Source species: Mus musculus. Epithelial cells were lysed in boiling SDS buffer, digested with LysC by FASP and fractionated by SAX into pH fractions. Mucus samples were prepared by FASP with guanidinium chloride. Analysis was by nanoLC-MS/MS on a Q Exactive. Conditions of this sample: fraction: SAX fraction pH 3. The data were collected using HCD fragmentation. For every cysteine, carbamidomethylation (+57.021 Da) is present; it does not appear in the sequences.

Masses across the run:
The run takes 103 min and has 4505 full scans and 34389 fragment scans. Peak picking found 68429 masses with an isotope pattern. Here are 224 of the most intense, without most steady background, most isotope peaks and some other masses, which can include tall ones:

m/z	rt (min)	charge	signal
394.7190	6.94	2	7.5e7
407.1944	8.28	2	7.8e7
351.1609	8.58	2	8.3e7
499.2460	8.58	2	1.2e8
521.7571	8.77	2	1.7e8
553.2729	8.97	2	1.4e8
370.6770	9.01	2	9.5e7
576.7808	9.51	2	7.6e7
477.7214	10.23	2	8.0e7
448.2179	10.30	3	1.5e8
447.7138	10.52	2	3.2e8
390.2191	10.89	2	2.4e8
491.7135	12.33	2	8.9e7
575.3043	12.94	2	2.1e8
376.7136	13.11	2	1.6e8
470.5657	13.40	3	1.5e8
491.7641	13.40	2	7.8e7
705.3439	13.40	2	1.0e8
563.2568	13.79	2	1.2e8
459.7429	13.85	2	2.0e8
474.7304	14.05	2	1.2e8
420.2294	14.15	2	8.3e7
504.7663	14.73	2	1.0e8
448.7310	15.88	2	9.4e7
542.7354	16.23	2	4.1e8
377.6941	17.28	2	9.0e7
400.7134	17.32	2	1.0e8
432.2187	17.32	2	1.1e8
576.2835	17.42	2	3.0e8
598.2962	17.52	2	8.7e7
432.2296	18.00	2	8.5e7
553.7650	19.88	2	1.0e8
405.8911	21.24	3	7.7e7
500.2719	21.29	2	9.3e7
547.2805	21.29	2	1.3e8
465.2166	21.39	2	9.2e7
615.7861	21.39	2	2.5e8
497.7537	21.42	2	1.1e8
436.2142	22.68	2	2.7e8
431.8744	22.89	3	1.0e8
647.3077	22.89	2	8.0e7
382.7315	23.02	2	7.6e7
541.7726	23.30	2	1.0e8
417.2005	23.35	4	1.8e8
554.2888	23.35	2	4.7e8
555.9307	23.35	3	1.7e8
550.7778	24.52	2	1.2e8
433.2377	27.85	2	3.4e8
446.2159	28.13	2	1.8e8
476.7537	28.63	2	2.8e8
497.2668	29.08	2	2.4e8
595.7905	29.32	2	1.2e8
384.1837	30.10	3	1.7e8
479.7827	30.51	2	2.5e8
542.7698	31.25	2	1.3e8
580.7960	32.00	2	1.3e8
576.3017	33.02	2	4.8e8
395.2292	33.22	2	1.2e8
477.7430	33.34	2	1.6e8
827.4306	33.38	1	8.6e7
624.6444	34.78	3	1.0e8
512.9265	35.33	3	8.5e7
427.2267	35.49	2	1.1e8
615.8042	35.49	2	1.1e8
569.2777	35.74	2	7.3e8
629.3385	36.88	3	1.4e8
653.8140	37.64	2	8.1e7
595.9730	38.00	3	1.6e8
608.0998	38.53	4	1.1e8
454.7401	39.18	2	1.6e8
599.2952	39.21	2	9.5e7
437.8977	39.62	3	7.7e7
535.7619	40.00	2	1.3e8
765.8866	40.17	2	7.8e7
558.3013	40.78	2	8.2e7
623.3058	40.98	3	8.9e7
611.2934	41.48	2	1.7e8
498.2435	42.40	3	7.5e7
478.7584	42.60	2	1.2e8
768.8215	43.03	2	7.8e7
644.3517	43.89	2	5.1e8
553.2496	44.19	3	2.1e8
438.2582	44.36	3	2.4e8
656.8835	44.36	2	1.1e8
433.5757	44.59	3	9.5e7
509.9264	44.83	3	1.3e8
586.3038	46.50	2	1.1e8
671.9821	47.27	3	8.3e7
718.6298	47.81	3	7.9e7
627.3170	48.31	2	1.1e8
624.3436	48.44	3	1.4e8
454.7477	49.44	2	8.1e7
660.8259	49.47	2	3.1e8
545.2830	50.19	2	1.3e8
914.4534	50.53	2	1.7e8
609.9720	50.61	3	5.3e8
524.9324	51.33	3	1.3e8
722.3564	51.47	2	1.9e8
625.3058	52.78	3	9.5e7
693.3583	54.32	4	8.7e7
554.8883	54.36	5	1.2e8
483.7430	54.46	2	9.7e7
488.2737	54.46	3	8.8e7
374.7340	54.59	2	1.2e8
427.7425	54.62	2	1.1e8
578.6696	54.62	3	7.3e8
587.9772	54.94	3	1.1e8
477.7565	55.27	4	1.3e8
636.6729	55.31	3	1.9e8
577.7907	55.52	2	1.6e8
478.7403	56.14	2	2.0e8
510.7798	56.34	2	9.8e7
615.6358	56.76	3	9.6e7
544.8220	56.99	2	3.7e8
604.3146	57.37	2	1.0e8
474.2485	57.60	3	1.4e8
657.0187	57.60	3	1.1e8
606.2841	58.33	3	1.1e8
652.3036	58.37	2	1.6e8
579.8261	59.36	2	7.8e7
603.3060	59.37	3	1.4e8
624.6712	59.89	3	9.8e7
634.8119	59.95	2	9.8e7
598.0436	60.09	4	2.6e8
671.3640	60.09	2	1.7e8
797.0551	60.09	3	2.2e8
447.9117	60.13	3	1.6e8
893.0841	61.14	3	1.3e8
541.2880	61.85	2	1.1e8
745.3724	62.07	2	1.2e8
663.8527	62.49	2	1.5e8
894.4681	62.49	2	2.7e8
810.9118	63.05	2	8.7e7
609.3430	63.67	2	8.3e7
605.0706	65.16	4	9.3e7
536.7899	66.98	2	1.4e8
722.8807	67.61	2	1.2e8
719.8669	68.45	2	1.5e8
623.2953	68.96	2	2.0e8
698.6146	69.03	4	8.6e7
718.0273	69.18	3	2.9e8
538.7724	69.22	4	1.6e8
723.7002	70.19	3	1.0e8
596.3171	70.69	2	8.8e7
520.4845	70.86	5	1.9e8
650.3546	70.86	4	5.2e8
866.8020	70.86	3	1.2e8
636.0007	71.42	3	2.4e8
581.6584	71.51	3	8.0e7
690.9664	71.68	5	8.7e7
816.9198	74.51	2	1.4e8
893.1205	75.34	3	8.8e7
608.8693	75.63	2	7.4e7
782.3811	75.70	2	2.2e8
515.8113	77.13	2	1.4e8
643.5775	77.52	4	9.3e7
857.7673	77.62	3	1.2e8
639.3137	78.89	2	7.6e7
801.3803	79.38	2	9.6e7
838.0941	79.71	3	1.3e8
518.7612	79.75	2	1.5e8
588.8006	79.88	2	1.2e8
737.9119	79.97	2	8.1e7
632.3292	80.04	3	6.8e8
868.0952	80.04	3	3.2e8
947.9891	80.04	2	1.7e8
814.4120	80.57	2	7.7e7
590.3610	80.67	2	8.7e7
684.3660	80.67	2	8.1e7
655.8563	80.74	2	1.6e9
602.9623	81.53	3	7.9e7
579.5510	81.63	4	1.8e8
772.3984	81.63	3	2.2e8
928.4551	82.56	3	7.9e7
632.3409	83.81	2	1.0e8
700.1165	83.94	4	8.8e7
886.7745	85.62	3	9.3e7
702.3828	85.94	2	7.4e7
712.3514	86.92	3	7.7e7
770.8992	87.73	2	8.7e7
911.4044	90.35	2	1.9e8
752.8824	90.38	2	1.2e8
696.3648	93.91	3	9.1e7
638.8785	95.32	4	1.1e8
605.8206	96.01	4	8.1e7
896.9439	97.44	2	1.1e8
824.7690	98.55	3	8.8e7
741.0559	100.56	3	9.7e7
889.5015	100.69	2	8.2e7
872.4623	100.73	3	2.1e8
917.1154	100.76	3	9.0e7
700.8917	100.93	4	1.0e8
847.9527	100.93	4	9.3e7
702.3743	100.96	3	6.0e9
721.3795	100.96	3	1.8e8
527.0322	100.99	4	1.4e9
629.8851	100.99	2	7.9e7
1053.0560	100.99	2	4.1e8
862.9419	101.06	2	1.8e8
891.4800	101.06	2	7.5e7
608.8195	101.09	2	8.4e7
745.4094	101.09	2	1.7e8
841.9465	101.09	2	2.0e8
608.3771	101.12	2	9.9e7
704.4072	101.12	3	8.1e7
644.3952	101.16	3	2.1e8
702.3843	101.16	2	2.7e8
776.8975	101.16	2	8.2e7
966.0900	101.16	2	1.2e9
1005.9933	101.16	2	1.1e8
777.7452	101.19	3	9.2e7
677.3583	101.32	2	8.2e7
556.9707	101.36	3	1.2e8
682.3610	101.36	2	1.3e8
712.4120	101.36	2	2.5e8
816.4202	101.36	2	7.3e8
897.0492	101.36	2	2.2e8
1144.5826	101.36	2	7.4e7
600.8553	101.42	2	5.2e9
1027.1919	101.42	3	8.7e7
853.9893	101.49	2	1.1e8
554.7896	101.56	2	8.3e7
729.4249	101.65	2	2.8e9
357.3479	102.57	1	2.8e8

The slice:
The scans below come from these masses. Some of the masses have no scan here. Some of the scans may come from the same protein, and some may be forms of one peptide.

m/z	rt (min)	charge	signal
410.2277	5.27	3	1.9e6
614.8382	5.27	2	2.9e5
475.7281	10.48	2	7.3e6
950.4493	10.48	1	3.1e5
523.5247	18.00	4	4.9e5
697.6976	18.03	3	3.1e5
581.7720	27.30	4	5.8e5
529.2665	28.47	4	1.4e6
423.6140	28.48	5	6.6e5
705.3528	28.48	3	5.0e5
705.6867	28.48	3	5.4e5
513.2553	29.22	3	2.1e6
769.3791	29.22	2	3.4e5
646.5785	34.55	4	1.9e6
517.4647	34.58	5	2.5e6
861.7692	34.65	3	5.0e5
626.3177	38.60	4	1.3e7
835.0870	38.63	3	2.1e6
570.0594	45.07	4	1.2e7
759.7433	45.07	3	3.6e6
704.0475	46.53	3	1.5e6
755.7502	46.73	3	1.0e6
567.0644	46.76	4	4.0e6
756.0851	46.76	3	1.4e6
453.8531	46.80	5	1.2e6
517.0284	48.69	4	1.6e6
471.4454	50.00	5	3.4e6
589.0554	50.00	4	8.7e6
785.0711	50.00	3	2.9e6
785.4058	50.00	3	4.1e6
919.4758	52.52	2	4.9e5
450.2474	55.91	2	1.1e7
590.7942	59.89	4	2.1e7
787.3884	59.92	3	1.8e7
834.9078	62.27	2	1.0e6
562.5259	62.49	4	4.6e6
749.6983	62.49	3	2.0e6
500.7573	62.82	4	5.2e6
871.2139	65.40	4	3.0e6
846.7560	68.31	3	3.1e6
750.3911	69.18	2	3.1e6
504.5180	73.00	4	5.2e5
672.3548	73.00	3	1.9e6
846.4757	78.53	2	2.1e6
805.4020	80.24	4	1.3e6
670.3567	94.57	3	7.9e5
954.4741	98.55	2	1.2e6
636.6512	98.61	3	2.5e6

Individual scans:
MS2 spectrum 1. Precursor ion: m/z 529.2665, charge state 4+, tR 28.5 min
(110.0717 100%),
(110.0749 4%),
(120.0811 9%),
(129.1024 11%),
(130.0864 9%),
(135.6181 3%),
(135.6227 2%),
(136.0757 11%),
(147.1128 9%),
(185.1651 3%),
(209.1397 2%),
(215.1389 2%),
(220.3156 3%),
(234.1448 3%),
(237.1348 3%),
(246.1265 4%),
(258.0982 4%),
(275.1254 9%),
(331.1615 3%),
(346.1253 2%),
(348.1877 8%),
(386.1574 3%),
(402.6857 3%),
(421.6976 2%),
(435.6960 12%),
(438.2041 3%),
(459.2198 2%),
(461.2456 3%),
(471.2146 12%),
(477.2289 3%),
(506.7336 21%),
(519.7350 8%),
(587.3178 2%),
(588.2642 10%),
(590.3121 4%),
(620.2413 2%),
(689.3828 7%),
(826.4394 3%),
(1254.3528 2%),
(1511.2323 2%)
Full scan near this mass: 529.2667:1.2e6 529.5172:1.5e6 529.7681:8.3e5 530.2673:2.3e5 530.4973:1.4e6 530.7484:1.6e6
Sequence: HHEESIHAAYIHVIENSK, near certain
Source protein: Phospholipase D1 (Pld1, Q9Z280)
Ion assignments:
mz,ion
110.0717,imm. H
129.1024,y1-H2O+
130.0864,y1-NH3+
136.0757,imm. Y
147.1128,y1+
209.1397,HV-CO internal
234.1448,y2+
237.1348,HV internal
275.1254,b2+
331.1615,y3-NH3+
346.1253,EES internal
348.1877,y3+
386.1574,b3-H2O+
435.6960,b7++
459.2198,y4-H2O+
461.2456,y12+++
471.2146,b8++
477.2289,y4+
506.7336,b9++
587.3178,y10++
588.2642,b10++
590.3121,y5+
620.2413,b5+
689.3828,y6+
826.4394,y7+

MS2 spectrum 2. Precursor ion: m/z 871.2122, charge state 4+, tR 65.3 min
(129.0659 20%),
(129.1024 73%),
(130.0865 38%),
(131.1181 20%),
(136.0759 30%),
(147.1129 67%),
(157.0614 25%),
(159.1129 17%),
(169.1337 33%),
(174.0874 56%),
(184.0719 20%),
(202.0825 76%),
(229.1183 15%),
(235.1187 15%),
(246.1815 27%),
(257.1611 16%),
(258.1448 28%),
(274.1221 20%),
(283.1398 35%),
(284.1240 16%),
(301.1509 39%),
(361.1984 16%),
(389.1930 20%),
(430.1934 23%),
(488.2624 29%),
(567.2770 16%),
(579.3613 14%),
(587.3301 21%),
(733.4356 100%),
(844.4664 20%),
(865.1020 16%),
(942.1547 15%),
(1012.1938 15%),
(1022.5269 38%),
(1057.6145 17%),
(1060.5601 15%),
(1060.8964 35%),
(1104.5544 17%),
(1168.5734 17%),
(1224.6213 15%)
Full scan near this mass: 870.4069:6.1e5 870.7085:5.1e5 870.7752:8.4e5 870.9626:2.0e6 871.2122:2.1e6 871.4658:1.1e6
Sequence: NSVELLVEDRGNQVYRCVYKPVQPGPHVVK with an M+2 precursor, very likely
Source protein: Filamin-B (Flnb, Q80X90)
Ion assignments:
mz,ion
129.1024,y1-H2O+
130.0865,y1-NH3+
136.0759,imm. Y
147.1129,y1+
174.0874,a2+
184.0719,b2-H2O+
202.0825,b2+
229.1183,VE internal
235.1187,PH internal
246.1815,y2+
283.1398,b3-H2O+
284.1240,b3-NH3+
301.1509,b3+
389.1930,PGPH internal
430.1934,b4+
488.2624,PGPHV internal
579.3613,y5+
587.3301,PGPHVV internal
733.4356,y7+
844.4664,y8-NH3+
942.1547,y24+++
1057.6145,y10+
1060.5601,y27+++
1060.8964,y27+++ 13C

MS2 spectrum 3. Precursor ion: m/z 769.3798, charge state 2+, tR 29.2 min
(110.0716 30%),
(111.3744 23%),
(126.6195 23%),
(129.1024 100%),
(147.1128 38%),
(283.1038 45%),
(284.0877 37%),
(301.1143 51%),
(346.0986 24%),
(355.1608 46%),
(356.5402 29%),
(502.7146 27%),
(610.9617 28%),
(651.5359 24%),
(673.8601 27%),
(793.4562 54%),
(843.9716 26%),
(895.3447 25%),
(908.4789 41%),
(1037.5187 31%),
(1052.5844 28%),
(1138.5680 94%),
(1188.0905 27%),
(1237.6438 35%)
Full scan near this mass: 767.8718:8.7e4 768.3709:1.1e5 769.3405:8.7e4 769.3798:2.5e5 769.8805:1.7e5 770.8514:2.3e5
Sequence: QGDVTEDETIRFK, near certain
Source protein: Vacuolar protein-sorting-associated protein 36 (Vps36, Q91XD6)
Ion assignments:
mz,ion
129.1024,y1-H2O+
147.1128,y1+
283.1038,b3-H2O+
284.0877,b3-NH3+
301.1143,b3+
793.4562,y6+
908.4789,y7+
1037.5187,y8+
1138.5680,y9+
1237.6438,y10+

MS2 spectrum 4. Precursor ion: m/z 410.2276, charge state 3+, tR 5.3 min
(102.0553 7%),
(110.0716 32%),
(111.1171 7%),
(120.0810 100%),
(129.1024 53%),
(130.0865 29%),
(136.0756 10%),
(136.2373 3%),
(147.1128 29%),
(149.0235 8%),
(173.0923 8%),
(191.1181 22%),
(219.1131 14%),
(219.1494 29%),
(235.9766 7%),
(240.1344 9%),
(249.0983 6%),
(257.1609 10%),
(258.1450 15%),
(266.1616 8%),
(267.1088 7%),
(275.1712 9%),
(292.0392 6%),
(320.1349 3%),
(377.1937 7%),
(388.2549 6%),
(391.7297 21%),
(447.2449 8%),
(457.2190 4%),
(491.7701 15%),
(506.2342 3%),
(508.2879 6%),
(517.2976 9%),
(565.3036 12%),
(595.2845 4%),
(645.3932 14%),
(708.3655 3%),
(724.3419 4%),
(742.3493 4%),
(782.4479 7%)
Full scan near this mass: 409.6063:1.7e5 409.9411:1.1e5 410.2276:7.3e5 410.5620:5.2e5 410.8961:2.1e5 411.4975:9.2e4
Sequence: VFAEHKEIQK, near certain
Source protein: Anterior gradient protein 2 homolog (Agr2, O88312)
Ion assignments:
mz,ion
102.0553,imm. E
110.0716,imm. H
120.0810,imm. F
129.1024,y1-H2O+
130.0865,y1-NH3+
147.1128,y1+
191.1181,FA-CO internal
219.1131,FA internal
219.1494,a2+
249.0983,EH-H2O internal
257.1609,y2-H2O+
258.1450,y2-NH3+
266.1616,HK internal
267.1088,EH internal
275.1712,y2+
388.2549,y3+
391.7297,y6++
447.2449,y7-H2O++
491.7701,y8++
508.2879,HKEI internal
517.2976,y4+
565.3036,y9++
645.3932,y5+
782.4479,y6+

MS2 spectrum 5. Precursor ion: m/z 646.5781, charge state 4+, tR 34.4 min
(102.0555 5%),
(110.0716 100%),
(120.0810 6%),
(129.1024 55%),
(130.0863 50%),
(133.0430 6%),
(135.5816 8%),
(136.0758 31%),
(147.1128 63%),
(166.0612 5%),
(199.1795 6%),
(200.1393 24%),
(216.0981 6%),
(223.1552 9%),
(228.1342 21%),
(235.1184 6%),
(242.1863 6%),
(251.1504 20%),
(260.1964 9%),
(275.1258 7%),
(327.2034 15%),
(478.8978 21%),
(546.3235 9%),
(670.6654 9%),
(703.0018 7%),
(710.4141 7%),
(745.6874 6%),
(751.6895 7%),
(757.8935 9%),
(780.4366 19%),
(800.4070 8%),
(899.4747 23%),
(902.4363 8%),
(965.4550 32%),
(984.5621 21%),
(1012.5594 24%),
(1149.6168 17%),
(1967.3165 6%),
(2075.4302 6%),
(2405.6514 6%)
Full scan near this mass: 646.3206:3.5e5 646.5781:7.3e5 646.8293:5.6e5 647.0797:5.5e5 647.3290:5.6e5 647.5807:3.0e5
Sequence: TSNRPLMVIHHLDECPHSQALK, very likely
Source protein: Anterior gradient protein 2 homolog (Agr2, O88312)
Ion assignments:
mz,ion
102.0555,imm. E
110.0716,imm. H
129.1024,y1-H2O+
130.0863,y1-NH3+
133.0430,imm. C(cam)
147.1128,y1+
216.0981,SQ internal
223.1552,IH-CO internal
235.1184,PH internal
242.1863,y2-H2O+
251.1504,IH internal
260.1964,y2+
275.1258,HH internal
478.8978,y12+++
546.3235,y5+
751.6895,b19+++
757.8935,b13++
780.4366,y7+
800.4070,b7+
899.4747,b8+
902.4363,b15++
984.5621,a9+
1012.5594,b9+
1149.6168,b10+

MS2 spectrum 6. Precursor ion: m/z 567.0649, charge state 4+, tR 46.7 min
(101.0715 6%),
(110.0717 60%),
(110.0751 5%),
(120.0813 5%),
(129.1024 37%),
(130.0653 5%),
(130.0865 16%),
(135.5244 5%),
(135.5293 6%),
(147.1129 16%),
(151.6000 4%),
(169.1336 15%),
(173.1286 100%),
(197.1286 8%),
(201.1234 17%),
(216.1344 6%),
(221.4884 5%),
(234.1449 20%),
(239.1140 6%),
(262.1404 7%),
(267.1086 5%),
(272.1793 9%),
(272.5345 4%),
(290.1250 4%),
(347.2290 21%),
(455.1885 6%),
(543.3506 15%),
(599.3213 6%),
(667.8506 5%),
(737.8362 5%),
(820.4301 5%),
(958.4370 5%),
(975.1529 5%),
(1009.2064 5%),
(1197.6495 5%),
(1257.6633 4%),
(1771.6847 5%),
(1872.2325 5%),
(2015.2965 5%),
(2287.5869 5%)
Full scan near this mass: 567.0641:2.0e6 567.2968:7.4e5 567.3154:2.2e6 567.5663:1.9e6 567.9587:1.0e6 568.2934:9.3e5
Sequence: TVSTHEVFLQRLSSHPVLSK, very likely
Source protein: Sorting nexin-5 (Snx5, Q9D8U8)
Ion assignments:
mz,ion
101.0715,imm. Q
110.0717,imm. H
120.0813,imm. F
129.1024,y1-H2O+
130.0865,y1-NH3+
147.1129,y1+
169.1336,PV-CO internal
173.1286,a2+
197.1286,PV internal
201.1234,b2+
216.1344,y2-H2O+
234.1449,y2+
239.1140,TH internal
267.1086,HE internal
272.1793,y5++
347.2290,y3+
455.1885,STHE internal
543.3506,y5+

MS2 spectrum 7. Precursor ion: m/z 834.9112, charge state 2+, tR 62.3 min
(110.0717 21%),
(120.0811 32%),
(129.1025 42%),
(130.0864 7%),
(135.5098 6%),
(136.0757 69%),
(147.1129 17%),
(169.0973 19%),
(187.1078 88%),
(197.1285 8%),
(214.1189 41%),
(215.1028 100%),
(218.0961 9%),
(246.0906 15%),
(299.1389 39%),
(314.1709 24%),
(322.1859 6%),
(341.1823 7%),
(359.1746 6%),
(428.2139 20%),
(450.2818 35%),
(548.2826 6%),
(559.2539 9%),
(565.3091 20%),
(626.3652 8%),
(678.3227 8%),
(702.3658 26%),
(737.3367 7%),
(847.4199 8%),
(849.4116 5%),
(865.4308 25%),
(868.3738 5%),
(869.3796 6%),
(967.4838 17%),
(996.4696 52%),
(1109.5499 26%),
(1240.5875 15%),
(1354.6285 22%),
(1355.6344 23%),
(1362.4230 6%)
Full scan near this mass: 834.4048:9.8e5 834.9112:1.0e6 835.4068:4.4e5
Sequence: DVVNMLMYHDRFK with an M+1 precursor, near certain
Source protein: Glycogen phosphorylase, brain form (Pygb, Q8CI94)
Ion assignments:
mz,ion
110.0717,imm. H
120.0811,imm. F
129.1025,y1-H2O+
130.0864,y1-NH3+
136.0757,imm. Y
147.1129,y1+
187.1078,a2+
214.1189,VN internal
215.1028,b2+
218.0961,NM-CO internal
246.0906,NM internal
314.1709,b3+
359.1746,NML internal
428.2139,b4+
450.2818,y3+
548.2826,y4-NH3+
559.2539,b5+
565.3091,y4+
702.3658,y5+
847.4199,y6-H2O+
865.4308,y6+
996.4696,y7+
1109.5499,y8+
1240.5875,y9+
1354.6285,y10+
1355.6344,y10+ 13C

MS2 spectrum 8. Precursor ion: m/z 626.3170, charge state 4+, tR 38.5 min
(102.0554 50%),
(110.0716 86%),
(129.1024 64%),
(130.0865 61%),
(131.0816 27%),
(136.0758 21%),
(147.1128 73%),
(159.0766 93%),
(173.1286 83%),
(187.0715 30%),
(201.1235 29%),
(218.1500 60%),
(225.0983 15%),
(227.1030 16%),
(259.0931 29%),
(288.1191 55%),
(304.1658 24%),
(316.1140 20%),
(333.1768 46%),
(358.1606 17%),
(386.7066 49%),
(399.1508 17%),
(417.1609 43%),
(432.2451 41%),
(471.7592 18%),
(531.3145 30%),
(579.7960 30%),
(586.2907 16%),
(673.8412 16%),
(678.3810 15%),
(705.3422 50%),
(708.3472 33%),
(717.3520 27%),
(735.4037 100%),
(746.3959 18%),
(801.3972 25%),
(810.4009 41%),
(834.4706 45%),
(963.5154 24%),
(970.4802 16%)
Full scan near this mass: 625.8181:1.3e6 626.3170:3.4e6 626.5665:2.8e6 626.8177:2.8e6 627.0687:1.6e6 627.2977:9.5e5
Sequence: RSLRGSDAVSETSSVSHIEDLEK, very likely
Source protein: Pyridoxal-dependent decarboxylase domain-containing protein 1 (Pdxdc1, Q99K01)
Ion assignments:
mz,ion
102.0554,imm. E
110.0716,imm. H
129.1024,y1-H2O+
130.0865,y1-NH3+
147.1128,y1+
358.1606,IED internal
386.7066,b7++
471.7592,b9++
579.7960,b11++
586.2907,b17+++
673.8412,b13++
705.3422,b20+++
708.3472,b14-H2O++
717.3520,b14++
746.3959,y6+
801.3972,b16-H2O++
810.4009,b16++
970.4802,y8+
Probable second peptide in the scan: TGEEVGFVVDAK (2+, m/z 625.82): b2+ 159.0766, y2+ 218.1500, b3+ 288.1191, y3+ 333.1768, b4+ 417.1609, y4+ 432.2451, y5+ 531.3145, y6+ 678.3810, y7+ 735.4037, y8+ 834.4706, y9+ 963.5154

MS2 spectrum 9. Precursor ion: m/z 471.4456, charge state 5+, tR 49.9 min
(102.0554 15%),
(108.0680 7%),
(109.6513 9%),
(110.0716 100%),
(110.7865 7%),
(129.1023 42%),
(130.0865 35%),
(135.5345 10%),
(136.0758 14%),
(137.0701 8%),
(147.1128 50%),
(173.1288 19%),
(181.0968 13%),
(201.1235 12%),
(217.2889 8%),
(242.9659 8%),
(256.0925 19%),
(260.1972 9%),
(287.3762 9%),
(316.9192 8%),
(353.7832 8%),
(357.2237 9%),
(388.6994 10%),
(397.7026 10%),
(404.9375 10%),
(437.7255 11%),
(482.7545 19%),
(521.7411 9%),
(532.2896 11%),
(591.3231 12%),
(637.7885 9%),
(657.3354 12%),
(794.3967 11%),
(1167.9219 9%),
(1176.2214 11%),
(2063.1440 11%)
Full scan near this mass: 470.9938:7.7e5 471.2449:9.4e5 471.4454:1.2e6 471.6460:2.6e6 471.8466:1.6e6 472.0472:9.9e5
Sequence: DGTVTVRYAPTEVGLHEMHIK, very likely
Source protein: Filamin-B (Flnb, Q80X90)
Ion assignments:
mz,ion
102.0554,imm. E
110.0716,imm. H
129.1023,y1-H2O+
130.0865,y1-NH3+
136.0758,imm. Y
147.1128,y1+
173.1288,TV-CO internal
201.1235,TV internal
256.0925,b3-H2O+
260.1972,y2+
357.2237,TVR internal
388.6994,y6-H2O++
397.7026,y6++
437.7255,b8-H2O++
482.7545,y8++
532.2896,y9++
657.3354,y5+
794.3967,y6+

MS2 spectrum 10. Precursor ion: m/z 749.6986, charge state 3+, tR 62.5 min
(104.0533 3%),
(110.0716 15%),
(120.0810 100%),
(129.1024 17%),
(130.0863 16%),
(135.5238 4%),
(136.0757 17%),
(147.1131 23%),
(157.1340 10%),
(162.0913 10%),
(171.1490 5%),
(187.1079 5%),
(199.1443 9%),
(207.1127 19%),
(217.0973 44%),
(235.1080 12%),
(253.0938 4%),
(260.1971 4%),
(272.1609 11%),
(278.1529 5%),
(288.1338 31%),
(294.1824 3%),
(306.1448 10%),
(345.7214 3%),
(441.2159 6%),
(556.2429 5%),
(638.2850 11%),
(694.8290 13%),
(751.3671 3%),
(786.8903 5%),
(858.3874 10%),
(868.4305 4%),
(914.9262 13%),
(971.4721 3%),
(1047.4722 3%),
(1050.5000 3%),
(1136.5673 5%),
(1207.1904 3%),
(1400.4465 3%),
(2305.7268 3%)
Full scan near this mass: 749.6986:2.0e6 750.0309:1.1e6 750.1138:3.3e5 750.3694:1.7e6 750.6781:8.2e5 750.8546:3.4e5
Sequence: FSALLNDCIRHLNHDYMK, near certain
Source protein: Protein Niban 1 (Niban1, Q3UW53)
Ion assignments:
mz,ion
104.0533,imm. M
110.0716,imm. H
120.0810,imm. F
129.1024,y1-H2O+
130.0863,y1-NH3+
136.0757,imm. Y
147.1131,y1+
207.1127,a2+
217.0973,b2-H2O+
235.1080,b2+
253.0938,HD internal
272.1609,SAL internal
278.1529,y2+
288.1338,b3-H2O+
306.1448,b3+
441.2159,y3+
556.2429,y4+
858.3874,y13++
914.9262,y14++
971.4721,y15++
1050.5000,y17++

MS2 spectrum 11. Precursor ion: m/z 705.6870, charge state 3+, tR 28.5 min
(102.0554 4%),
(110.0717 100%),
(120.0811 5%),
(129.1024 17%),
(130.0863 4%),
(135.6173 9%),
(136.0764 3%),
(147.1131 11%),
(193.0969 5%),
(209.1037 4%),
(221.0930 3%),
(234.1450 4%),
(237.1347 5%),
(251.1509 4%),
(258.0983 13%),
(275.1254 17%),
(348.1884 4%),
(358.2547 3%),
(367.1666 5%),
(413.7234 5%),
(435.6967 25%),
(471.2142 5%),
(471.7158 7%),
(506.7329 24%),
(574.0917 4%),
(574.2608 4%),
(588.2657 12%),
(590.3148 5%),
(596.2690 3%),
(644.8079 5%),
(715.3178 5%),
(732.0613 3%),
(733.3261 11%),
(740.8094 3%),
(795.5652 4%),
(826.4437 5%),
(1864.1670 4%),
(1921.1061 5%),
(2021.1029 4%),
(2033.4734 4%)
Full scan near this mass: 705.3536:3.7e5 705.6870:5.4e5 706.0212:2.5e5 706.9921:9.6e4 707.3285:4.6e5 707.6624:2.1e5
Sequence: HHEESIHAAYIHVIENSK with an M+1 precursor, near certain
Source protein: Phospholipase D1 (Pld1, Q9Z280)
Ion assignments:
mz,ion
102.0554,imm. E
110.0717,imm. H
129.1024,y1-H2O+
130.0863,y1-NH3+
136.0764,imm. Y
147.1131,y1+
209.1037,HA internal
234.1450,y2+
237.1347,HV internal
251.1509,IH internal
275.1254,b2+
348.1884,y3+
367.1666,b6++
413.7234,y7++
435.6967,b7++
471.2142,b8++
471.7158,b8++ 13C
506.7329,b9++
588.2657,b10++
590.3148,y5+
644.8079,b11++
715.3178,b6-H2O+
733.3261,b6+
826.4437,y7+

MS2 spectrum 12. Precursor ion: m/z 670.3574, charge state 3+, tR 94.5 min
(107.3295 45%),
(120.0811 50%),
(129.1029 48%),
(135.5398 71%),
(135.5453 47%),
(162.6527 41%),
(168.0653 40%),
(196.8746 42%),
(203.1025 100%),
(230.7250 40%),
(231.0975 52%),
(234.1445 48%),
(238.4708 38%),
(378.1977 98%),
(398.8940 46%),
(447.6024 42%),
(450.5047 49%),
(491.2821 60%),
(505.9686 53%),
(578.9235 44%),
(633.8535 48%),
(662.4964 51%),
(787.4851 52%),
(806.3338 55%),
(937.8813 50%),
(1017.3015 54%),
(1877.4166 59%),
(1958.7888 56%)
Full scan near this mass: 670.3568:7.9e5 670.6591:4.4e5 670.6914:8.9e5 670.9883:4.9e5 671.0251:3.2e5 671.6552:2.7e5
Sequence: TEDLFENRLSSLIIGSSK, toss-up
Source protein: La-related protein 4B (Larp4b, Q6A0A2), if the peptide is right
Ion assignments:
mz,ion
120.0811,imm. F
129.1029,y1-H2O+
203.1025,a2+
231.0975,b2+
234.1445,y2+
378.1977,y4+
491.2821,y5+

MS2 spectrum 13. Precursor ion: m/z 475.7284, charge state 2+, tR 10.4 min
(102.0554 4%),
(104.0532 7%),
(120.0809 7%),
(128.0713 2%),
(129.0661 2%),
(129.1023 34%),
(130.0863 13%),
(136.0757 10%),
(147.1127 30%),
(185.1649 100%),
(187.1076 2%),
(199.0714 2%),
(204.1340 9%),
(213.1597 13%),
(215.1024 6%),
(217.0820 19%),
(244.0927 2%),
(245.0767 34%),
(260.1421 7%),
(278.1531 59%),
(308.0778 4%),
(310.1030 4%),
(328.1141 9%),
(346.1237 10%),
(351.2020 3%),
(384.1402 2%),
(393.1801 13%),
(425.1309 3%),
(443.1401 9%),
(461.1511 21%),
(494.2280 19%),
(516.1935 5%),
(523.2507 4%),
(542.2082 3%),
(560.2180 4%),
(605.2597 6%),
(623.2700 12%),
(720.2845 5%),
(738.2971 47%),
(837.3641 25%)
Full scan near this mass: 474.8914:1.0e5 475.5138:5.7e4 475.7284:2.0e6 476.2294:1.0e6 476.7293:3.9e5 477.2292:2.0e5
Sequence: IVDETDMK, near certain
Source protein: Phospholipase D1 (Pld1, Q9Z280)
Ion assignments:
mz,ion
102.0554,imm. E
104.0532,imm. M
129.1023,y1-H2O+
130.0863,y1-NH3+
147.1127,y1+
185.1649,a2+
187.1076,VD-CO internal
199.0714,TD-H2O internal
213.1597,b2+
215.1024,VD internal
217.0820,TD internal
245.0767,DE internal
260.1421,y2-H2O+
278.1531,y2+
328.1141,DET-H2O internal
346.1237,DET internal
393.1801,y3+
461.1511,DETD internal
494.2280,y4+
605.2597,y5-H2O+
623.2700,y5+
720.2845,y6-H2O+
738.2971,y6+
837.3641,y7+

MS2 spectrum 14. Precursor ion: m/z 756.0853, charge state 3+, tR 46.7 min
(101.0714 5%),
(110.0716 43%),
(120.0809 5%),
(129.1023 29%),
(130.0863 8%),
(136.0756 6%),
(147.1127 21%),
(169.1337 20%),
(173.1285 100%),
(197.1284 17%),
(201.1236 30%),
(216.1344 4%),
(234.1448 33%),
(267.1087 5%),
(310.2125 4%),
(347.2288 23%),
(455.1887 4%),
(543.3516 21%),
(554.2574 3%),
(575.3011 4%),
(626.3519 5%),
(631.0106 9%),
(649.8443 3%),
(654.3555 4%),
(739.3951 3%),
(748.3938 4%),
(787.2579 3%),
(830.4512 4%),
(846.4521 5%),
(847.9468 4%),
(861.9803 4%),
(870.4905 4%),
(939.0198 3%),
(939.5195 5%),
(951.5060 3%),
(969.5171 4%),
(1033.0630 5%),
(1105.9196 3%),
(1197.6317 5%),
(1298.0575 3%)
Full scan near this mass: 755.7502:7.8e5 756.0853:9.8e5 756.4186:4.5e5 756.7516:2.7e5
Sequence: TVSTHEVFLQRLSSHPVLSK with an M+1 precursor, very likely
Source protein: Sorting nexin-5 (Snx5, Q9D8U8)
Ion assignments:
mz,ion
101.0714,imm. Q
110.0716,imm. H
120.0809,imm. F
129.1023,y1-H2O+
130.0863,y1-NH3+
147.1127,y1+
169.1337,PV-CO internal
173.1285,a2+
197.1284,PV internal
201.1236,b2+
216.1344,y2-H2O+
234.1448,y2+
267.1087,HE internal
310.2125,PVL internal
347.2288,y3+
455.1887,STHE internal
543.3516,y5+
649.8443,b11++
861.9803,y15-NH3++
870.4905,y15++
939.0198,y16++
939.5195,y16++ 13C
951.5060,b17-NH3++
1033.0630,y18++

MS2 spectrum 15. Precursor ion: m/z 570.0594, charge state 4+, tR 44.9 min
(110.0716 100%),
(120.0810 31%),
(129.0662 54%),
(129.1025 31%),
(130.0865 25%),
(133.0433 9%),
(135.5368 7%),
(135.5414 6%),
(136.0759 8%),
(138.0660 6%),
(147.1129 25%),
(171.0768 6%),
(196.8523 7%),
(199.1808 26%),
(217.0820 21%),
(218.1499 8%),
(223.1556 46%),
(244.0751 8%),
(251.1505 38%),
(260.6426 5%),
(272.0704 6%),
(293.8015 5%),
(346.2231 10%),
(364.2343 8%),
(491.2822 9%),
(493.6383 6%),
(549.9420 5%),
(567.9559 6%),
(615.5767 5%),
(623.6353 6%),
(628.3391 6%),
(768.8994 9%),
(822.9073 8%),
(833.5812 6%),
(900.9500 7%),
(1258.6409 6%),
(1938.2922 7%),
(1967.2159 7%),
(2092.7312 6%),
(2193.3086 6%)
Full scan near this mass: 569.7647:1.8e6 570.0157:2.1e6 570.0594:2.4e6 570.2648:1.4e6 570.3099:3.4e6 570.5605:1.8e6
Sequence: HLIIGVSSDRGLCGAIHSSVAK, very likely
Source protein: ATP synthase F(1) complex subunit gamma, mitochondrial (Atp5f1c, Q91VR2)
Ion assignments:
mz,ion
110.0716,imm. H
129.0662,GA internal
129.1025,y1-H2O+
130.0865,y1-NH3+
133.0433,imm. C(cam)
147.1129,y1+
218.1499,y2+
223.1556,a2+
251.1505,b2+
346.2231,b3-H2O+
364.2343,b3+
491.2822,y5+
628.3391,y6+
768.8994,b15++
822.9073,y16++
900.9500,y18++

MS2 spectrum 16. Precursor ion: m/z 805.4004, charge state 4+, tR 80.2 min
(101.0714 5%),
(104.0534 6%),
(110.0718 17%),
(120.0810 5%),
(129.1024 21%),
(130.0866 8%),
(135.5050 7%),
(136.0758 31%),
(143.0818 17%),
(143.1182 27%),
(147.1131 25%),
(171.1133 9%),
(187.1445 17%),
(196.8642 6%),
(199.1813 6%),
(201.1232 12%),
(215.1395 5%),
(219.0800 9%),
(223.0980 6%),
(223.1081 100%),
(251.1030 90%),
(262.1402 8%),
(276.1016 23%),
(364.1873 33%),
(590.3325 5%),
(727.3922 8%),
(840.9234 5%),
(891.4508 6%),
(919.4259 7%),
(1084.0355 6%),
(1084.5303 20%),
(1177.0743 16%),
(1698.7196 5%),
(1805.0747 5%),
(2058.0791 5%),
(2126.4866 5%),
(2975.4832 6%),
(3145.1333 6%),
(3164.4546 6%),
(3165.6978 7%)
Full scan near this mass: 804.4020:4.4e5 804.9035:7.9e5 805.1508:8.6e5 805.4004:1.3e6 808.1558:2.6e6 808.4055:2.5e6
Sequence: SYLLSMGIAN(+0.98)PVTRETYGSGTQYHMQLAK with an M+1 precursor, toss-up; or SYLLSMGIANPVTRETYGSGTQ(+0.98)YHMQLAK with an M+1 precursor, long shot; or SYLLSMGIANPVTRETYGSGTQYHMQLAK with an M+2 precursor, long shot
Source protein: Vacuolar protein-sorting-associated protein 36 (Vps36, Q91XD6)
Ion assignments for the leading candidate:
mz,ion
101.0714,imm. Q
104.0534,imm. M
110.0718,imm. H
129.1024,y1-H2O+
130.0866,y1-NH3+
136.0758,imm. Y
143.1182,GI-CO internal
147.1131,y1+
171.1133,GI internal
201.1232,y2-NH3+
219.0800,SM internal
223.1081,a2+
251.1030,b2+
276.1016,SMG internal
364.1873,b3+
590.3325,y5+
727.3922,y6+
1084.0355,y19++
1084.5303,y19++ 13C
1177.0743,y21++

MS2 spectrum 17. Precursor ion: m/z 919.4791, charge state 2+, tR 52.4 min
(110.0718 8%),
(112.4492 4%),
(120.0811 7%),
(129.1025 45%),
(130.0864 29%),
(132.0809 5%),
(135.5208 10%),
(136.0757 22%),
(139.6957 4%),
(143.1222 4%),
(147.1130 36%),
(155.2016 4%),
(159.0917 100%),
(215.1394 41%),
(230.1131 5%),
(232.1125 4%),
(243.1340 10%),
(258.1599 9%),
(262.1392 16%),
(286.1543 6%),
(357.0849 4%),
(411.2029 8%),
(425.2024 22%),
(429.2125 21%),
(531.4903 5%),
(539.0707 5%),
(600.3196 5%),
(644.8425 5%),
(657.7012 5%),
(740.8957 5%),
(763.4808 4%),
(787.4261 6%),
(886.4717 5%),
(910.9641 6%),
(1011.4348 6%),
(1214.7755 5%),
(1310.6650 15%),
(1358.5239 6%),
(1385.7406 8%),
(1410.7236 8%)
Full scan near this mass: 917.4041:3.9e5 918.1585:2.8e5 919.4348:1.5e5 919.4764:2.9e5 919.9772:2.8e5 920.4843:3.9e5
Sequence: EIWVSTAARNATIYDK, very likely
Source protein: Phospholipase D1 (Pld1, Q9Z280)
Ion assignments:
mz,ion
129.1025,y1-H2O+
130.0864,y1-NH3+
136.0757,imm. Y
147.1130,y1+
159.0917,imm. W
215.1394,a2+
243.1340,b2+
258.1599,WV-CO internal
262.1392,y2+
286.1543,WV internal
411.2029,b3-H2O+
425.2024,y3+
429.2125,b3+
910.9641,p-NH3++
1310.6650,y12+

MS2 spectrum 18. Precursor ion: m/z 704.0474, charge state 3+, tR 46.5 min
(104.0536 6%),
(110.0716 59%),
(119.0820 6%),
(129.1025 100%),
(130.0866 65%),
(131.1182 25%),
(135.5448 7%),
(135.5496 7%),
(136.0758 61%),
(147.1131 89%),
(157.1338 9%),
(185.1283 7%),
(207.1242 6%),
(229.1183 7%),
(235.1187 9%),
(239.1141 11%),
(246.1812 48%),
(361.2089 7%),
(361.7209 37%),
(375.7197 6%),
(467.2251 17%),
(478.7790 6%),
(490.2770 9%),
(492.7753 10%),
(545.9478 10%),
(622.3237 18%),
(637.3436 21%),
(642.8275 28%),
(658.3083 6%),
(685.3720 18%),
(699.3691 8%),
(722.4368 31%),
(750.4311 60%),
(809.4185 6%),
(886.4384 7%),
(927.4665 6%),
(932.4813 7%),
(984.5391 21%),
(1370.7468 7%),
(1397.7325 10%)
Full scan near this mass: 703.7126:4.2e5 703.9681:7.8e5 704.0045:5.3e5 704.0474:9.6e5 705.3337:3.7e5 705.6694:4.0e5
Sequence: YAVRFIPHENGIHTIDVK with an M+1 precursor, near certain
Source protein: Filamin-B (Flnb, Q80X90)
Ion assignments:
mz,ion
110.0716,imm. H
129.1025,y1-H2O+
130.0866,y1-NH3+
136.0758,imm. Y
147.1131,y1+
207.1242,PH-CO internal
229.1183,ID internal
235.1187,PH internal
239.1141,HT internal
246.1812,y2+
361.2089,y3+
375.7197,b6++
467.2251,HTID internal
490.2770,b4+
492.7753,b8++
637.3436,b5+
642.8275,b11++
699.3691,b12++
722.4368,a6+
750.4311,b6+
809.4185,b14-H2O++
932.4813,b16++
984.5391,b8+
1397.7325,b12+

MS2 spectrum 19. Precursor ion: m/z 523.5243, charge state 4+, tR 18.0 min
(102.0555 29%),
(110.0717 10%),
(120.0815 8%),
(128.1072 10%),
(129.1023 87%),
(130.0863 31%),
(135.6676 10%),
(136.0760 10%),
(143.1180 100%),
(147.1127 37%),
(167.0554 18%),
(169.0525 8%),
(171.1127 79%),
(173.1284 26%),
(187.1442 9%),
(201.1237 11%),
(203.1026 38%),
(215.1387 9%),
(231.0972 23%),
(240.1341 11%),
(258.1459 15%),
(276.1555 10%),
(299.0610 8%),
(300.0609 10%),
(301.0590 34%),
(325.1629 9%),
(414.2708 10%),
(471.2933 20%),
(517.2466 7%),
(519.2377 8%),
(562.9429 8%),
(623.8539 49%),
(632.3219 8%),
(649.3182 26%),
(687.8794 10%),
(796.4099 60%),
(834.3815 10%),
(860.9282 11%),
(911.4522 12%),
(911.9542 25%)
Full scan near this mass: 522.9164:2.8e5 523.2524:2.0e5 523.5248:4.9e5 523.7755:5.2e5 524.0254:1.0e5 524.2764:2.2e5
Sequence: VAVTEGCQPSRVHAQGPGLK, very likely
Source protein: Filamin-B (Flnb, Q80X90)
Ion assignments:
mz,ion
102.0555,imm. E
110.0717,imm. H
129.1023,y1-H2O+
130.0863,y1-NH3+
143.1180,a2+
147.1127,y1+
171.1127,b2+
173.1284,VT-CO internal
201.1237,VT internal
203.1026,TE-CO internal
231.0972,TE internal
414.2708,y4+
471.2933,y5+
623.8539,y12++
687.8794,y13++
796.4099,y15++
860.9282,y16++
911.4522,y17++

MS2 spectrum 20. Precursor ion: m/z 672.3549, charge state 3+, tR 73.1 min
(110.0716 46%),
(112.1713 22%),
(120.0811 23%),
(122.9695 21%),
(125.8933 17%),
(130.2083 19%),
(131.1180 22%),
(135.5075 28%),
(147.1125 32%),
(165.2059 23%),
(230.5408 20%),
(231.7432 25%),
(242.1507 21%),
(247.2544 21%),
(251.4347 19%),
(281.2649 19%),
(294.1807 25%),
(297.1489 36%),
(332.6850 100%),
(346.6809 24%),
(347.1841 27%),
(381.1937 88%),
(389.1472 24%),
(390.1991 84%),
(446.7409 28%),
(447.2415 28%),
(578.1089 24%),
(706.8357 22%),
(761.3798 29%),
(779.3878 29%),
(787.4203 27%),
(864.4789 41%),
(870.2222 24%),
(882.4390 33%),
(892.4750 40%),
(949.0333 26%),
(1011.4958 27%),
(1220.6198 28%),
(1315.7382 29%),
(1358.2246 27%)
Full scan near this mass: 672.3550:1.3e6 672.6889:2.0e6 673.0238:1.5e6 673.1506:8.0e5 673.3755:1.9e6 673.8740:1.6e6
Sequence: HARNNVSLLQSCIDLFK, very likely
Source protein: Sorting nexin-5 (Snx5, Q9D8U8)
Ion assignments:
mz,ion
110.0716,imm. H
120.0811,imm. F
147.1125,y1+
242.1507,LQ internal
294.1807,y2+
297.1489,b5++
346.6809,b6++
381.1937,b7-H2O++
389.1472,CID internal
390.1991,b7++
446.7409,b8++
447.2415,b8++ 13C
761.3798,b7-H2O+
779.3878,b7+
864.4789,a8+
882.4390,y7+
892.4750,b8+

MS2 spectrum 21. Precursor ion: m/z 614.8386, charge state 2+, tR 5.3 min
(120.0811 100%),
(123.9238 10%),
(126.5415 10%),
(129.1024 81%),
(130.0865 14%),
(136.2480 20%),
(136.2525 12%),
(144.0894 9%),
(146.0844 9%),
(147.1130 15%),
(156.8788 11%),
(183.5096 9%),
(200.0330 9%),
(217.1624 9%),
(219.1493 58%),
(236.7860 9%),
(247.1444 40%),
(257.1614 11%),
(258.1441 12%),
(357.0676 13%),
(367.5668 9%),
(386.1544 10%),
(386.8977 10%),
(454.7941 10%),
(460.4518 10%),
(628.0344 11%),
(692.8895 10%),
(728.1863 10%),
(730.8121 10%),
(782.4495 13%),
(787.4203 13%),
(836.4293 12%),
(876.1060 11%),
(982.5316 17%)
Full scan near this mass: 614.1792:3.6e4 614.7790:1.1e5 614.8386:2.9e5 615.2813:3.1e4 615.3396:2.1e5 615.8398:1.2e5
Sequence: VFAEHKEIQK, very likely
Source protein: Anterior gradient protein 2 homolog (Agr2, O88312)
Ion assignments:
mz,ion
120.0811,imm. F
129.1024,y1-H2O+
130.0865,y1-NH3+
147.1130,y1+
219.1493,a2+
247.1444,b2+
257.1614,y2-H2O+
258.1441,y2-NH3+
782.4495,y6+
982.5316,y8+

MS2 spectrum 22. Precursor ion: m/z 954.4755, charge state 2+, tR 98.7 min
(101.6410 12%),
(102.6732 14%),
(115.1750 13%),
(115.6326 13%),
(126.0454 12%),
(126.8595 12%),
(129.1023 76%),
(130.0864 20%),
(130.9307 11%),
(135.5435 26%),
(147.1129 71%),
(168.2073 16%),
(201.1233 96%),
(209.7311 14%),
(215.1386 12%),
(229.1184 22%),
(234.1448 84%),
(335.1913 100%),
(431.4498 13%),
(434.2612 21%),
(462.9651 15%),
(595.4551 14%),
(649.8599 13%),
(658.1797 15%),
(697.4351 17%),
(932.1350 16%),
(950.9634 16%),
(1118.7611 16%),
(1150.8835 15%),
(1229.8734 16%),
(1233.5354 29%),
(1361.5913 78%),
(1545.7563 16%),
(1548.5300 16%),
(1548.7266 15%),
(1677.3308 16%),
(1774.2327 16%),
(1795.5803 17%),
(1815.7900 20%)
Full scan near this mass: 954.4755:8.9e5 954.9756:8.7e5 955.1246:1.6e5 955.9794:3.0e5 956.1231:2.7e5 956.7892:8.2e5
Sequence: DLEGTIRSDMDQIVTSK, very likely
Source protein: Protein Niban 1 (Niban1, Q3UW53)
Ion assignments:
mz,ion
129.1023,y1-H2O+
130.0864,y1-NH3+
147.1129,y1+
201.1233,a2+
215.1386,TI internal
229.1184,b2+
234.1448,y2+
335.1913,y3+
434.2612,y4+
1233.5354,b11+
1361.5913,b12+

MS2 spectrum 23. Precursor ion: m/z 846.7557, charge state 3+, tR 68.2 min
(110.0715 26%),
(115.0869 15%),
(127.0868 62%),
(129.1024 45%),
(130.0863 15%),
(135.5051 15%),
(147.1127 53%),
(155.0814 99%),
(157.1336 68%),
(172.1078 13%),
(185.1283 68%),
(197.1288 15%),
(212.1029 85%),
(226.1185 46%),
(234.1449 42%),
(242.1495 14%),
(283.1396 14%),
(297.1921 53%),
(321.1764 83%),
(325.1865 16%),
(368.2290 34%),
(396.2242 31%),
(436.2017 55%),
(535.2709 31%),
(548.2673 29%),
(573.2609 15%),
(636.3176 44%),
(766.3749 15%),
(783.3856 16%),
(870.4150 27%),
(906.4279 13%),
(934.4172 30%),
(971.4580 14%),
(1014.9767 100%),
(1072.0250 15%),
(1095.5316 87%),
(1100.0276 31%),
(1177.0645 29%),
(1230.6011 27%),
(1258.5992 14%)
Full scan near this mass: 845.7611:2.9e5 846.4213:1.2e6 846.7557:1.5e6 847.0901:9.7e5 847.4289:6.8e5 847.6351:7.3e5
Sequence: IAGPGLSSCVRACIPQSFTVDSSK with an M+1 precursor, near certain
Source protein: Filamin-B (Flnb, Q80X90)
Ion assignments:
mz,ion
127.0868,GP-CO internal
129.1024,y1-H2O+
130.0863,y1-NH3+
147.1127,y1+
155.0814,GP internal
157.1336,a2+
185.1283,b2+
212.1029,GPG internal
226.1185,PQ internal
234.1449,y2+
242.1495,b3+
283.1396,AGPG internal
321.1764,y3+
325.1865,GPGL internal
368.2290,a5+
396.2242,b5+
436.2017,y4+
535.2709,y5+
548.2673,y10++
636.3176,y6+
783.3856,y7+
870.4150,y8+
971.4580,y17++
1014.9767,y18++
1095.5316,y10+
1100.0276,y20++
1177.0645,y22++

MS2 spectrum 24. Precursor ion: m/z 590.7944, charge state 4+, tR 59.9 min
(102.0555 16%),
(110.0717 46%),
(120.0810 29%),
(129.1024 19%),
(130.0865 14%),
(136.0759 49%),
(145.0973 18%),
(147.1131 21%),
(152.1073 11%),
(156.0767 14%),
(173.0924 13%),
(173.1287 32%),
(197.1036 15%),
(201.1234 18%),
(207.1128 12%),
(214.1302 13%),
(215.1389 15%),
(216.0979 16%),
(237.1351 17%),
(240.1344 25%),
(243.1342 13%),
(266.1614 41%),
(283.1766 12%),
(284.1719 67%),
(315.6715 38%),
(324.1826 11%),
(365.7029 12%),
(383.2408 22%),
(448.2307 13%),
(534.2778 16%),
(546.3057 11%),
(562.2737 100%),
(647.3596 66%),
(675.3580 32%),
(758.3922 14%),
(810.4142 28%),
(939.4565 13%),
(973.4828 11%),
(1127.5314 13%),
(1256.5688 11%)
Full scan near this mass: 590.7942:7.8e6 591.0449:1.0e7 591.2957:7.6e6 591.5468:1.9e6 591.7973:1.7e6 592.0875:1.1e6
Sequence: GRSFNLTAGSLESTEYTYVHK, near certain
Source protein: Pyridoxal-dependent decarboxylase domain-containing protein 1 (Pdxdc1, Q99K01)
Ion assignments:
mz,ion
102.0555,imm. E
110.0717,imm. H
120.0810,imm. F
129.1024,y1-H2O+
130.0865,y1-NH3+
136.0759,imm. Y
145.0973,TA-CO internal
147.1131,y1+
173.0924,TA internal
173.1287,SL-CO internal
197.1036,b2-NH3+
201.1234,SL internal
214.1302,b2+
215.1389,LT internal
216.0979,AGS internal
237.1351,VH internal
243.1342,LE internal
266.1614,y2-H2O+
284.1719,y2+
324.1826,y5++
383.2408,y3+
448.2307,b4+
534.2778,a5+
546.3057,y4+
562.2737,b5+
647.3596,a6+
675.3580,b6+
758.3922,b7-H2O+
810.4142,y6+
939.4565,y7+
973.4828,b10-H2O+
1127.5314,y9+

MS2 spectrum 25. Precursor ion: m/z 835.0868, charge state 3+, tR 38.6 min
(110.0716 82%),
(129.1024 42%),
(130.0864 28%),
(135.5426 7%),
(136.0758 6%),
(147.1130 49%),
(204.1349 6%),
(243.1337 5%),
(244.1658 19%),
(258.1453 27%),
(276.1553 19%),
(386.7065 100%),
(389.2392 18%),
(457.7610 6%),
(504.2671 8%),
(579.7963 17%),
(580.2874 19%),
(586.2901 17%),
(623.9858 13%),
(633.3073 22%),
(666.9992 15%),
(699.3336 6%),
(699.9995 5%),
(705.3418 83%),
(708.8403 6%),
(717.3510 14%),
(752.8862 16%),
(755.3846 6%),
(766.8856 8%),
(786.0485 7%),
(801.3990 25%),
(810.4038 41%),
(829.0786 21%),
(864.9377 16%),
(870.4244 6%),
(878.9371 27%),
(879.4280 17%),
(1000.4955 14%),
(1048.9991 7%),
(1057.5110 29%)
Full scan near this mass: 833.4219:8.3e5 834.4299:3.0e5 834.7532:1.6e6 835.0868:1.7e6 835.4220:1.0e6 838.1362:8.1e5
Sequence: RSLRGSDAVSETSSVSHIEDLEK with an M+1 precursor, near certain
Source protein: Pyridoxal-dependent decarboxylase domain-containing protein 1 (Pdxdc1, Q99K01)
Ion assignments:
mz,ion
110.0716,imm. H
129.1024,y1-H2O+
130.0864,y1-NH3+
147.1130,y1+
243.1337,IE internal
258.1453,y2-H2O+
276.1553,y2+
386.7065,b7++
389.2392,y3+
504.2671,y4+
579.7963,b11++
633.3073,y5+
708.8403,b14-NH3++
717.3510,b14++
755.3846,b7-NH3+
766.8856,b15++
801.3990,b16-H2O++
810.4038,b16++
829.0786,p-NH3+++
870.4244,b17-NH3++
878.9371,b17++
1048.9991,b20-NH3++
1057.5110,b20++

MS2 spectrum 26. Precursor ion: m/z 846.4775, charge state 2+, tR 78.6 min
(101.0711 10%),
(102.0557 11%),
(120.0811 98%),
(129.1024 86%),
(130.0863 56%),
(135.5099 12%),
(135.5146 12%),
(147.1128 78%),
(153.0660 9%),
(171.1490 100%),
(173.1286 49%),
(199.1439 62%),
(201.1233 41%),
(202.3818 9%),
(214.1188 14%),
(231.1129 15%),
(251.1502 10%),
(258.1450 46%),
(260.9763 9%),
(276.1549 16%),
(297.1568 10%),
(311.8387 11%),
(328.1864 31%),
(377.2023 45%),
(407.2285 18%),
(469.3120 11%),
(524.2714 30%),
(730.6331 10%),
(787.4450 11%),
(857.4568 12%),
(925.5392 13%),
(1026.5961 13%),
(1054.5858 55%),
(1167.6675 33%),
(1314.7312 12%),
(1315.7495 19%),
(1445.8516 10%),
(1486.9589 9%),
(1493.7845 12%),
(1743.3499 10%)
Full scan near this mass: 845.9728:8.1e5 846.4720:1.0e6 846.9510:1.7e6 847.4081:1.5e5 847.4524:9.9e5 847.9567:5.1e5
Sequence: VVEISRLQEIFTEK with an M+1 precursor, near certain
Source protein: Syntaxin-18 (Stx18, Q8VDS8)
Ion assignments:
mz,ion
101.0711,imm. Q
102.0557,imm. E
120.0811,imm. F
129.1024,y1-H2O+
130.0863,y1-NH3+
147.1128,y1+
171.1490,a2+
173.1286,IS-CO internal
199.1439,b2+
201.1233,IS internal
258.1450,y2-H2O+
276.1549,y2+
328.1864,b3+
377.2023,y3+
524.2714,y4+
925.5392,b8+
1026.5961,a9+
1054.5858,b9+
1167.6675,b10+
1314.7312,b11+

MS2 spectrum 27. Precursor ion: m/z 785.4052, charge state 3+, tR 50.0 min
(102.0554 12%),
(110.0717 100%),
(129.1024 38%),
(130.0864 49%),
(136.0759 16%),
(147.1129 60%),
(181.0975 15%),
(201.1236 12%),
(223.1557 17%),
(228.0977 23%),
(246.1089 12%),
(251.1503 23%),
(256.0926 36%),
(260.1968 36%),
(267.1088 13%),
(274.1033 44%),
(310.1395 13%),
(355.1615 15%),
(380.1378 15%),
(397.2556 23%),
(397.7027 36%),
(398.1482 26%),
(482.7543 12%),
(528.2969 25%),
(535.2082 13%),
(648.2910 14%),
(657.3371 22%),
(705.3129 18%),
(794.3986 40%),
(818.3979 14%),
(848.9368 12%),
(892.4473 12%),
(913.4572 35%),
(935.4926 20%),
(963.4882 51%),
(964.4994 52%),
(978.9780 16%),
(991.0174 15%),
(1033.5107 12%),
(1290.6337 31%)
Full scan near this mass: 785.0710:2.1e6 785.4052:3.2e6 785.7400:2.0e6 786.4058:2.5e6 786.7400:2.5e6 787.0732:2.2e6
Sequence: DGTVTVRYAPTEVGLHEMHIK with an M+1 precursor, near certain
Source protein: Filamin-B (Flnb, Q80X90)
Ion assignments:
mz,ion
102.0554,imm. E
110.0717,imm. H
129.1024,y1-H2O+
130.0864,y1-NH3+
136.0759,imm. Y
147.1129,y1+
201.1236,TV internal
223.1557,LH-CO internal
246.1089,a3+
251.1503,LH internal
256.0926,b3-H2O+
260.1968,y2+
267.1088,HE internal
274.1033,b3+
355.1615,b4-H2O+
380.1378,HEM-H2O internal
397.2556,y3+
397.7027,y6++
398.1482,HEM internal
482.7543,y8++
528.2969,y4+
535.2082,HEMH internal
657.3371,y5+
794.3986,y6+
848.9368,b16++
892.4473,b8+
913.4572,b17++
935.4926,a9+
963.4882,b9+
964.4994,y8+
978.9780,b18++
991.0174,y17++
1290.6337,b12+

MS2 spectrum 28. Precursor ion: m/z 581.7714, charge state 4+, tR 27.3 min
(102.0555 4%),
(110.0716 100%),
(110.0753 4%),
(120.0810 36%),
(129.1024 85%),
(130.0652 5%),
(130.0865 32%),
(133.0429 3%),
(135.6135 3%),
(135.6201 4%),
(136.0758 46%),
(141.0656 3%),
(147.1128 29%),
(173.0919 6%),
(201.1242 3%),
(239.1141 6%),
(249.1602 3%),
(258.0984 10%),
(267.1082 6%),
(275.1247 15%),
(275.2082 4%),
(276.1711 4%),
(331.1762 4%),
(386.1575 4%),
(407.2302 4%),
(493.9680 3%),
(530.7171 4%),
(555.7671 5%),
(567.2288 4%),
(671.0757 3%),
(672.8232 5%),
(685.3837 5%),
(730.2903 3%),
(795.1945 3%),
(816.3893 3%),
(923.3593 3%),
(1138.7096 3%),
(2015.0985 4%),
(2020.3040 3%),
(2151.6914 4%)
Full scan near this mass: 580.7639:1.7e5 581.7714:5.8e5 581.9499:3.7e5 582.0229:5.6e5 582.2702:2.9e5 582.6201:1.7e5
Sequence: HHEYYLHMDGRGNYEFKK, very likely
Source protein: ATP-binding cassette sub-family D member 3 (Abcd3, P55096)
Ion assignments:
mz,ion
102.0555,imm. E
110.0716,imm. H
120.0810,imm. F
129.1024,y1-H2O+
130.0865,y1-NH3+
136.0758,imm. Y
147.1128,y1+
239.1141,HE-CO internal
267.1082,HE internal
275.1247,b2+
275.2082,y2+
276.1711,FK internal
386.1575,b3-H2O+
567.2288,b4+
672.8232,y11++
730.2903,b5+

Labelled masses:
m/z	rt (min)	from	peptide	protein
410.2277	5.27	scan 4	VFAEHKEIQK	Agr2
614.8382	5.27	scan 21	VFAEHKEIQK	Agr2
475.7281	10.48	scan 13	IVDETDMK	Pld1
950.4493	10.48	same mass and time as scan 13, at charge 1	IVDETDMK	Pld1
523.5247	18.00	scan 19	VAVTEGCQPSRVHAQGPGLK	Flnb
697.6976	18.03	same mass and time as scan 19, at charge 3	VAVTEGCQPSRVHAQGPGLK	Flnb
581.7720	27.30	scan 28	HHEYYLHMDGRGNYEFKK	Abcd3
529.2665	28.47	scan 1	HHEESIHAAYIHVIENSK	Pld1
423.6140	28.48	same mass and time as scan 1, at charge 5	HHEESIHAAYIHVIENSK	Pld1
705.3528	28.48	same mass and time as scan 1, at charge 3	HHEESIHAAYIHVIENSK	Pld1
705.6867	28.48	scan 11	HHEESIHAAYIHVIENSK with an M+1 precursor	Pld1
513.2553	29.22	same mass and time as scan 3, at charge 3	QGDVTEDETIRFK	Vps36
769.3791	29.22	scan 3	QGDVTEDETIRFK	Vps36
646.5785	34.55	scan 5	TSNRPLMVIHHLDECPHSQALK	Agr2
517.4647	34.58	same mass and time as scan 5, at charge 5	TSNRPLMVIHHLDECPHSQALK	Agr2
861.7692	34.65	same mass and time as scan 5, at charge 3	TSNRPLMVIHHLDECPHSQALK	Agr2
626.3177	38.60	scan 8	RSLRGSDAVSETSSVSHIEDLEK	Pdxdc1
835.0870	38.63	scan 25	RSLRGSDAVSETSSVSHIEDLEK with an M+1 precursor	Pdxdc1
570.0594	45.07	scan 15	HLIIGVSSDRGLCGAIHSSVAK	Atp5f1c
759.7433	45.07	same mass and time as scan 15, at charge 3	HLIIGVSSDRGLCGAIHSSVAK	Atp5f1c
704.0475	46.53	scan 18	YAVRFIPHENGIHTIDVK with an M+1 precursor	Flnb
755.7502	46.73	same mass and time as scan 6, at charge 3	TVSTHEVFLQRLSSHPVLSK	Snx5
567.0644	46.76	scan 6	TVSTHEVFLQRLSSHPVLSK	Snx5
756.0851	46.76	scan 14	TVSTHEVFLQRLSSHPVLSK with an M+1 precursor	Snx5
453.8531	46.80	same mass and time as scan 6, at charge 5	TVSTHEVFLQRLSSHPVLSK	Snx5
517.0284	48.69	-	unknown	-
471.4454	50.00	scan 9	DGTVTVRYAPTEVGLHEMHIK	Flnb
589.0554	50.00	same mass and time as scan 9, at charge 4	DGTVTVRYAPTEVGLHEMHIK	Flnb
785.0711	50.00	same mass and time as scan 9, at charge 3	DGTVTVRYAPTEVGLHEMHIK	Flnb
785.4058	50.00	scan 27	DGTVTVRYAPTEVGLHEMHIK with an M+1 precursor	Flnb
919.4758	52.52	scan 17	EIWVSTAARNATIYDK	Pld1
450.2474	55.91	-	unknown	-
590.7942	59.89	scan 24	GRSFNLTAGSLESTEYTYVHK	Pdxdc1
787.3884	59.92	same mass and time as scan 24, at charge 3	GRSFNLTAGSLESTEYTYVHK	Pdxdc1
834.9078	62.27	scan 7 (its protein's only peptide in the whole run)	DVVNMLMYHDRFK with an M+1 precursor	Pygb (rests on one peptide)
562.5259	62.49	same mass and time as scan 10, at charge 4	FSALLNDCIRHLNHDYMK	Niban1
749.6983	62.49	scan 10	FSALLNDCIRHLNHDYMK	Niban1
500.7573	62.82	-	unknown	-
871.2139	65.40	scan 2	NSVELLVEDRGNQVYRCVYKPVQPGPHVVK with an M+2 precursor	Flnb
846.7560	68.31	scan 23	IAGPGLSSCVRACIPQSFTVDSSK with an M+1 precursor	Flnb
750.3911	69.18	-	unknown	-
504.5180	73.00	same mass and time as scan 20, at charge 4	HARNNVSLLQSCIDLFK	Snx5
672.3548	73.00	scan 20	HARNNVSLLQSCIDLFK	Snx5
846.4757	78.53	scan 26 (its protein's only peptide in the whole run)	VVEISRLQEIFTEK with an M+1 precursor	Stx18 (rests on one peptide)
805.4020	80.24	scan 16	SYLLSMGIAN(+0.98)PVTRETYGSGTQYHMQLAK with an M+1 precursor (uncertain)	Vps36
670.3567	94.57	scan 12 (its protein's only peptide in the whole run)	TEDLFENRLSSLIIGSSK (uncertain)	Larp4b, if the peptide is right (rests on one peptide)
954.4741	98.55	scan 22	DLEGTIRSDMDQIVTSK	Niban1
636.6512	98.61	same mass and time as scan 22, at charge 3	DLEGTIRSDMDQIVTSK	Niban1

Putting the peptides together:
- Scans 1, 11, 13 and 17: 3 peptides of Phospholipase D1 (Pld1, Q9Z280). These scans cover residues 540-547, 757-774 and 985-1000 of its 1074 residues.
- Scans 2, 9, 18, 19, 23 and 27: 5 peptides of Filamin-B (Flnb, Q80X90). These scans cover residues 400-429, 1320-1339, 1426-1449, 1781-1801 and 2343-2360 of its 2602 residues.
- Scans 3 and 16: 2 peptides of Vacuolar protein-sorting-associated protein 36 (Vps36, Q91XD6). These scans cover residues 206-247 of its 386 residues.
- Scans 4, 5 and 21: 2 peptides of Anterior gradient protein 2 homolog (Agr2, O88312). These scans cover residues 67-88 and 90-99 of its 175 residues.
- Scans 6, 14 and 20: 2 peptides of Sorting nexin-5 (Snx5, Q9D8U8). These scans cover residues 139-158 and 386-402 of its 404 residues.
- Scans 8, 24 and 25: 2 peptides of Pyridoxal-dependent decarboxylase domain-containing protein 1 (Pdxdc1, Q99K01). These scans cover residues 660-680 and 709-731 of its 787 residues.
- Scans 10 and 22: 2 peptides of Protein Niban 1 (Niban1, Q3UW53). These scans cover residues 186-203 and 303-319 of its 926 residues.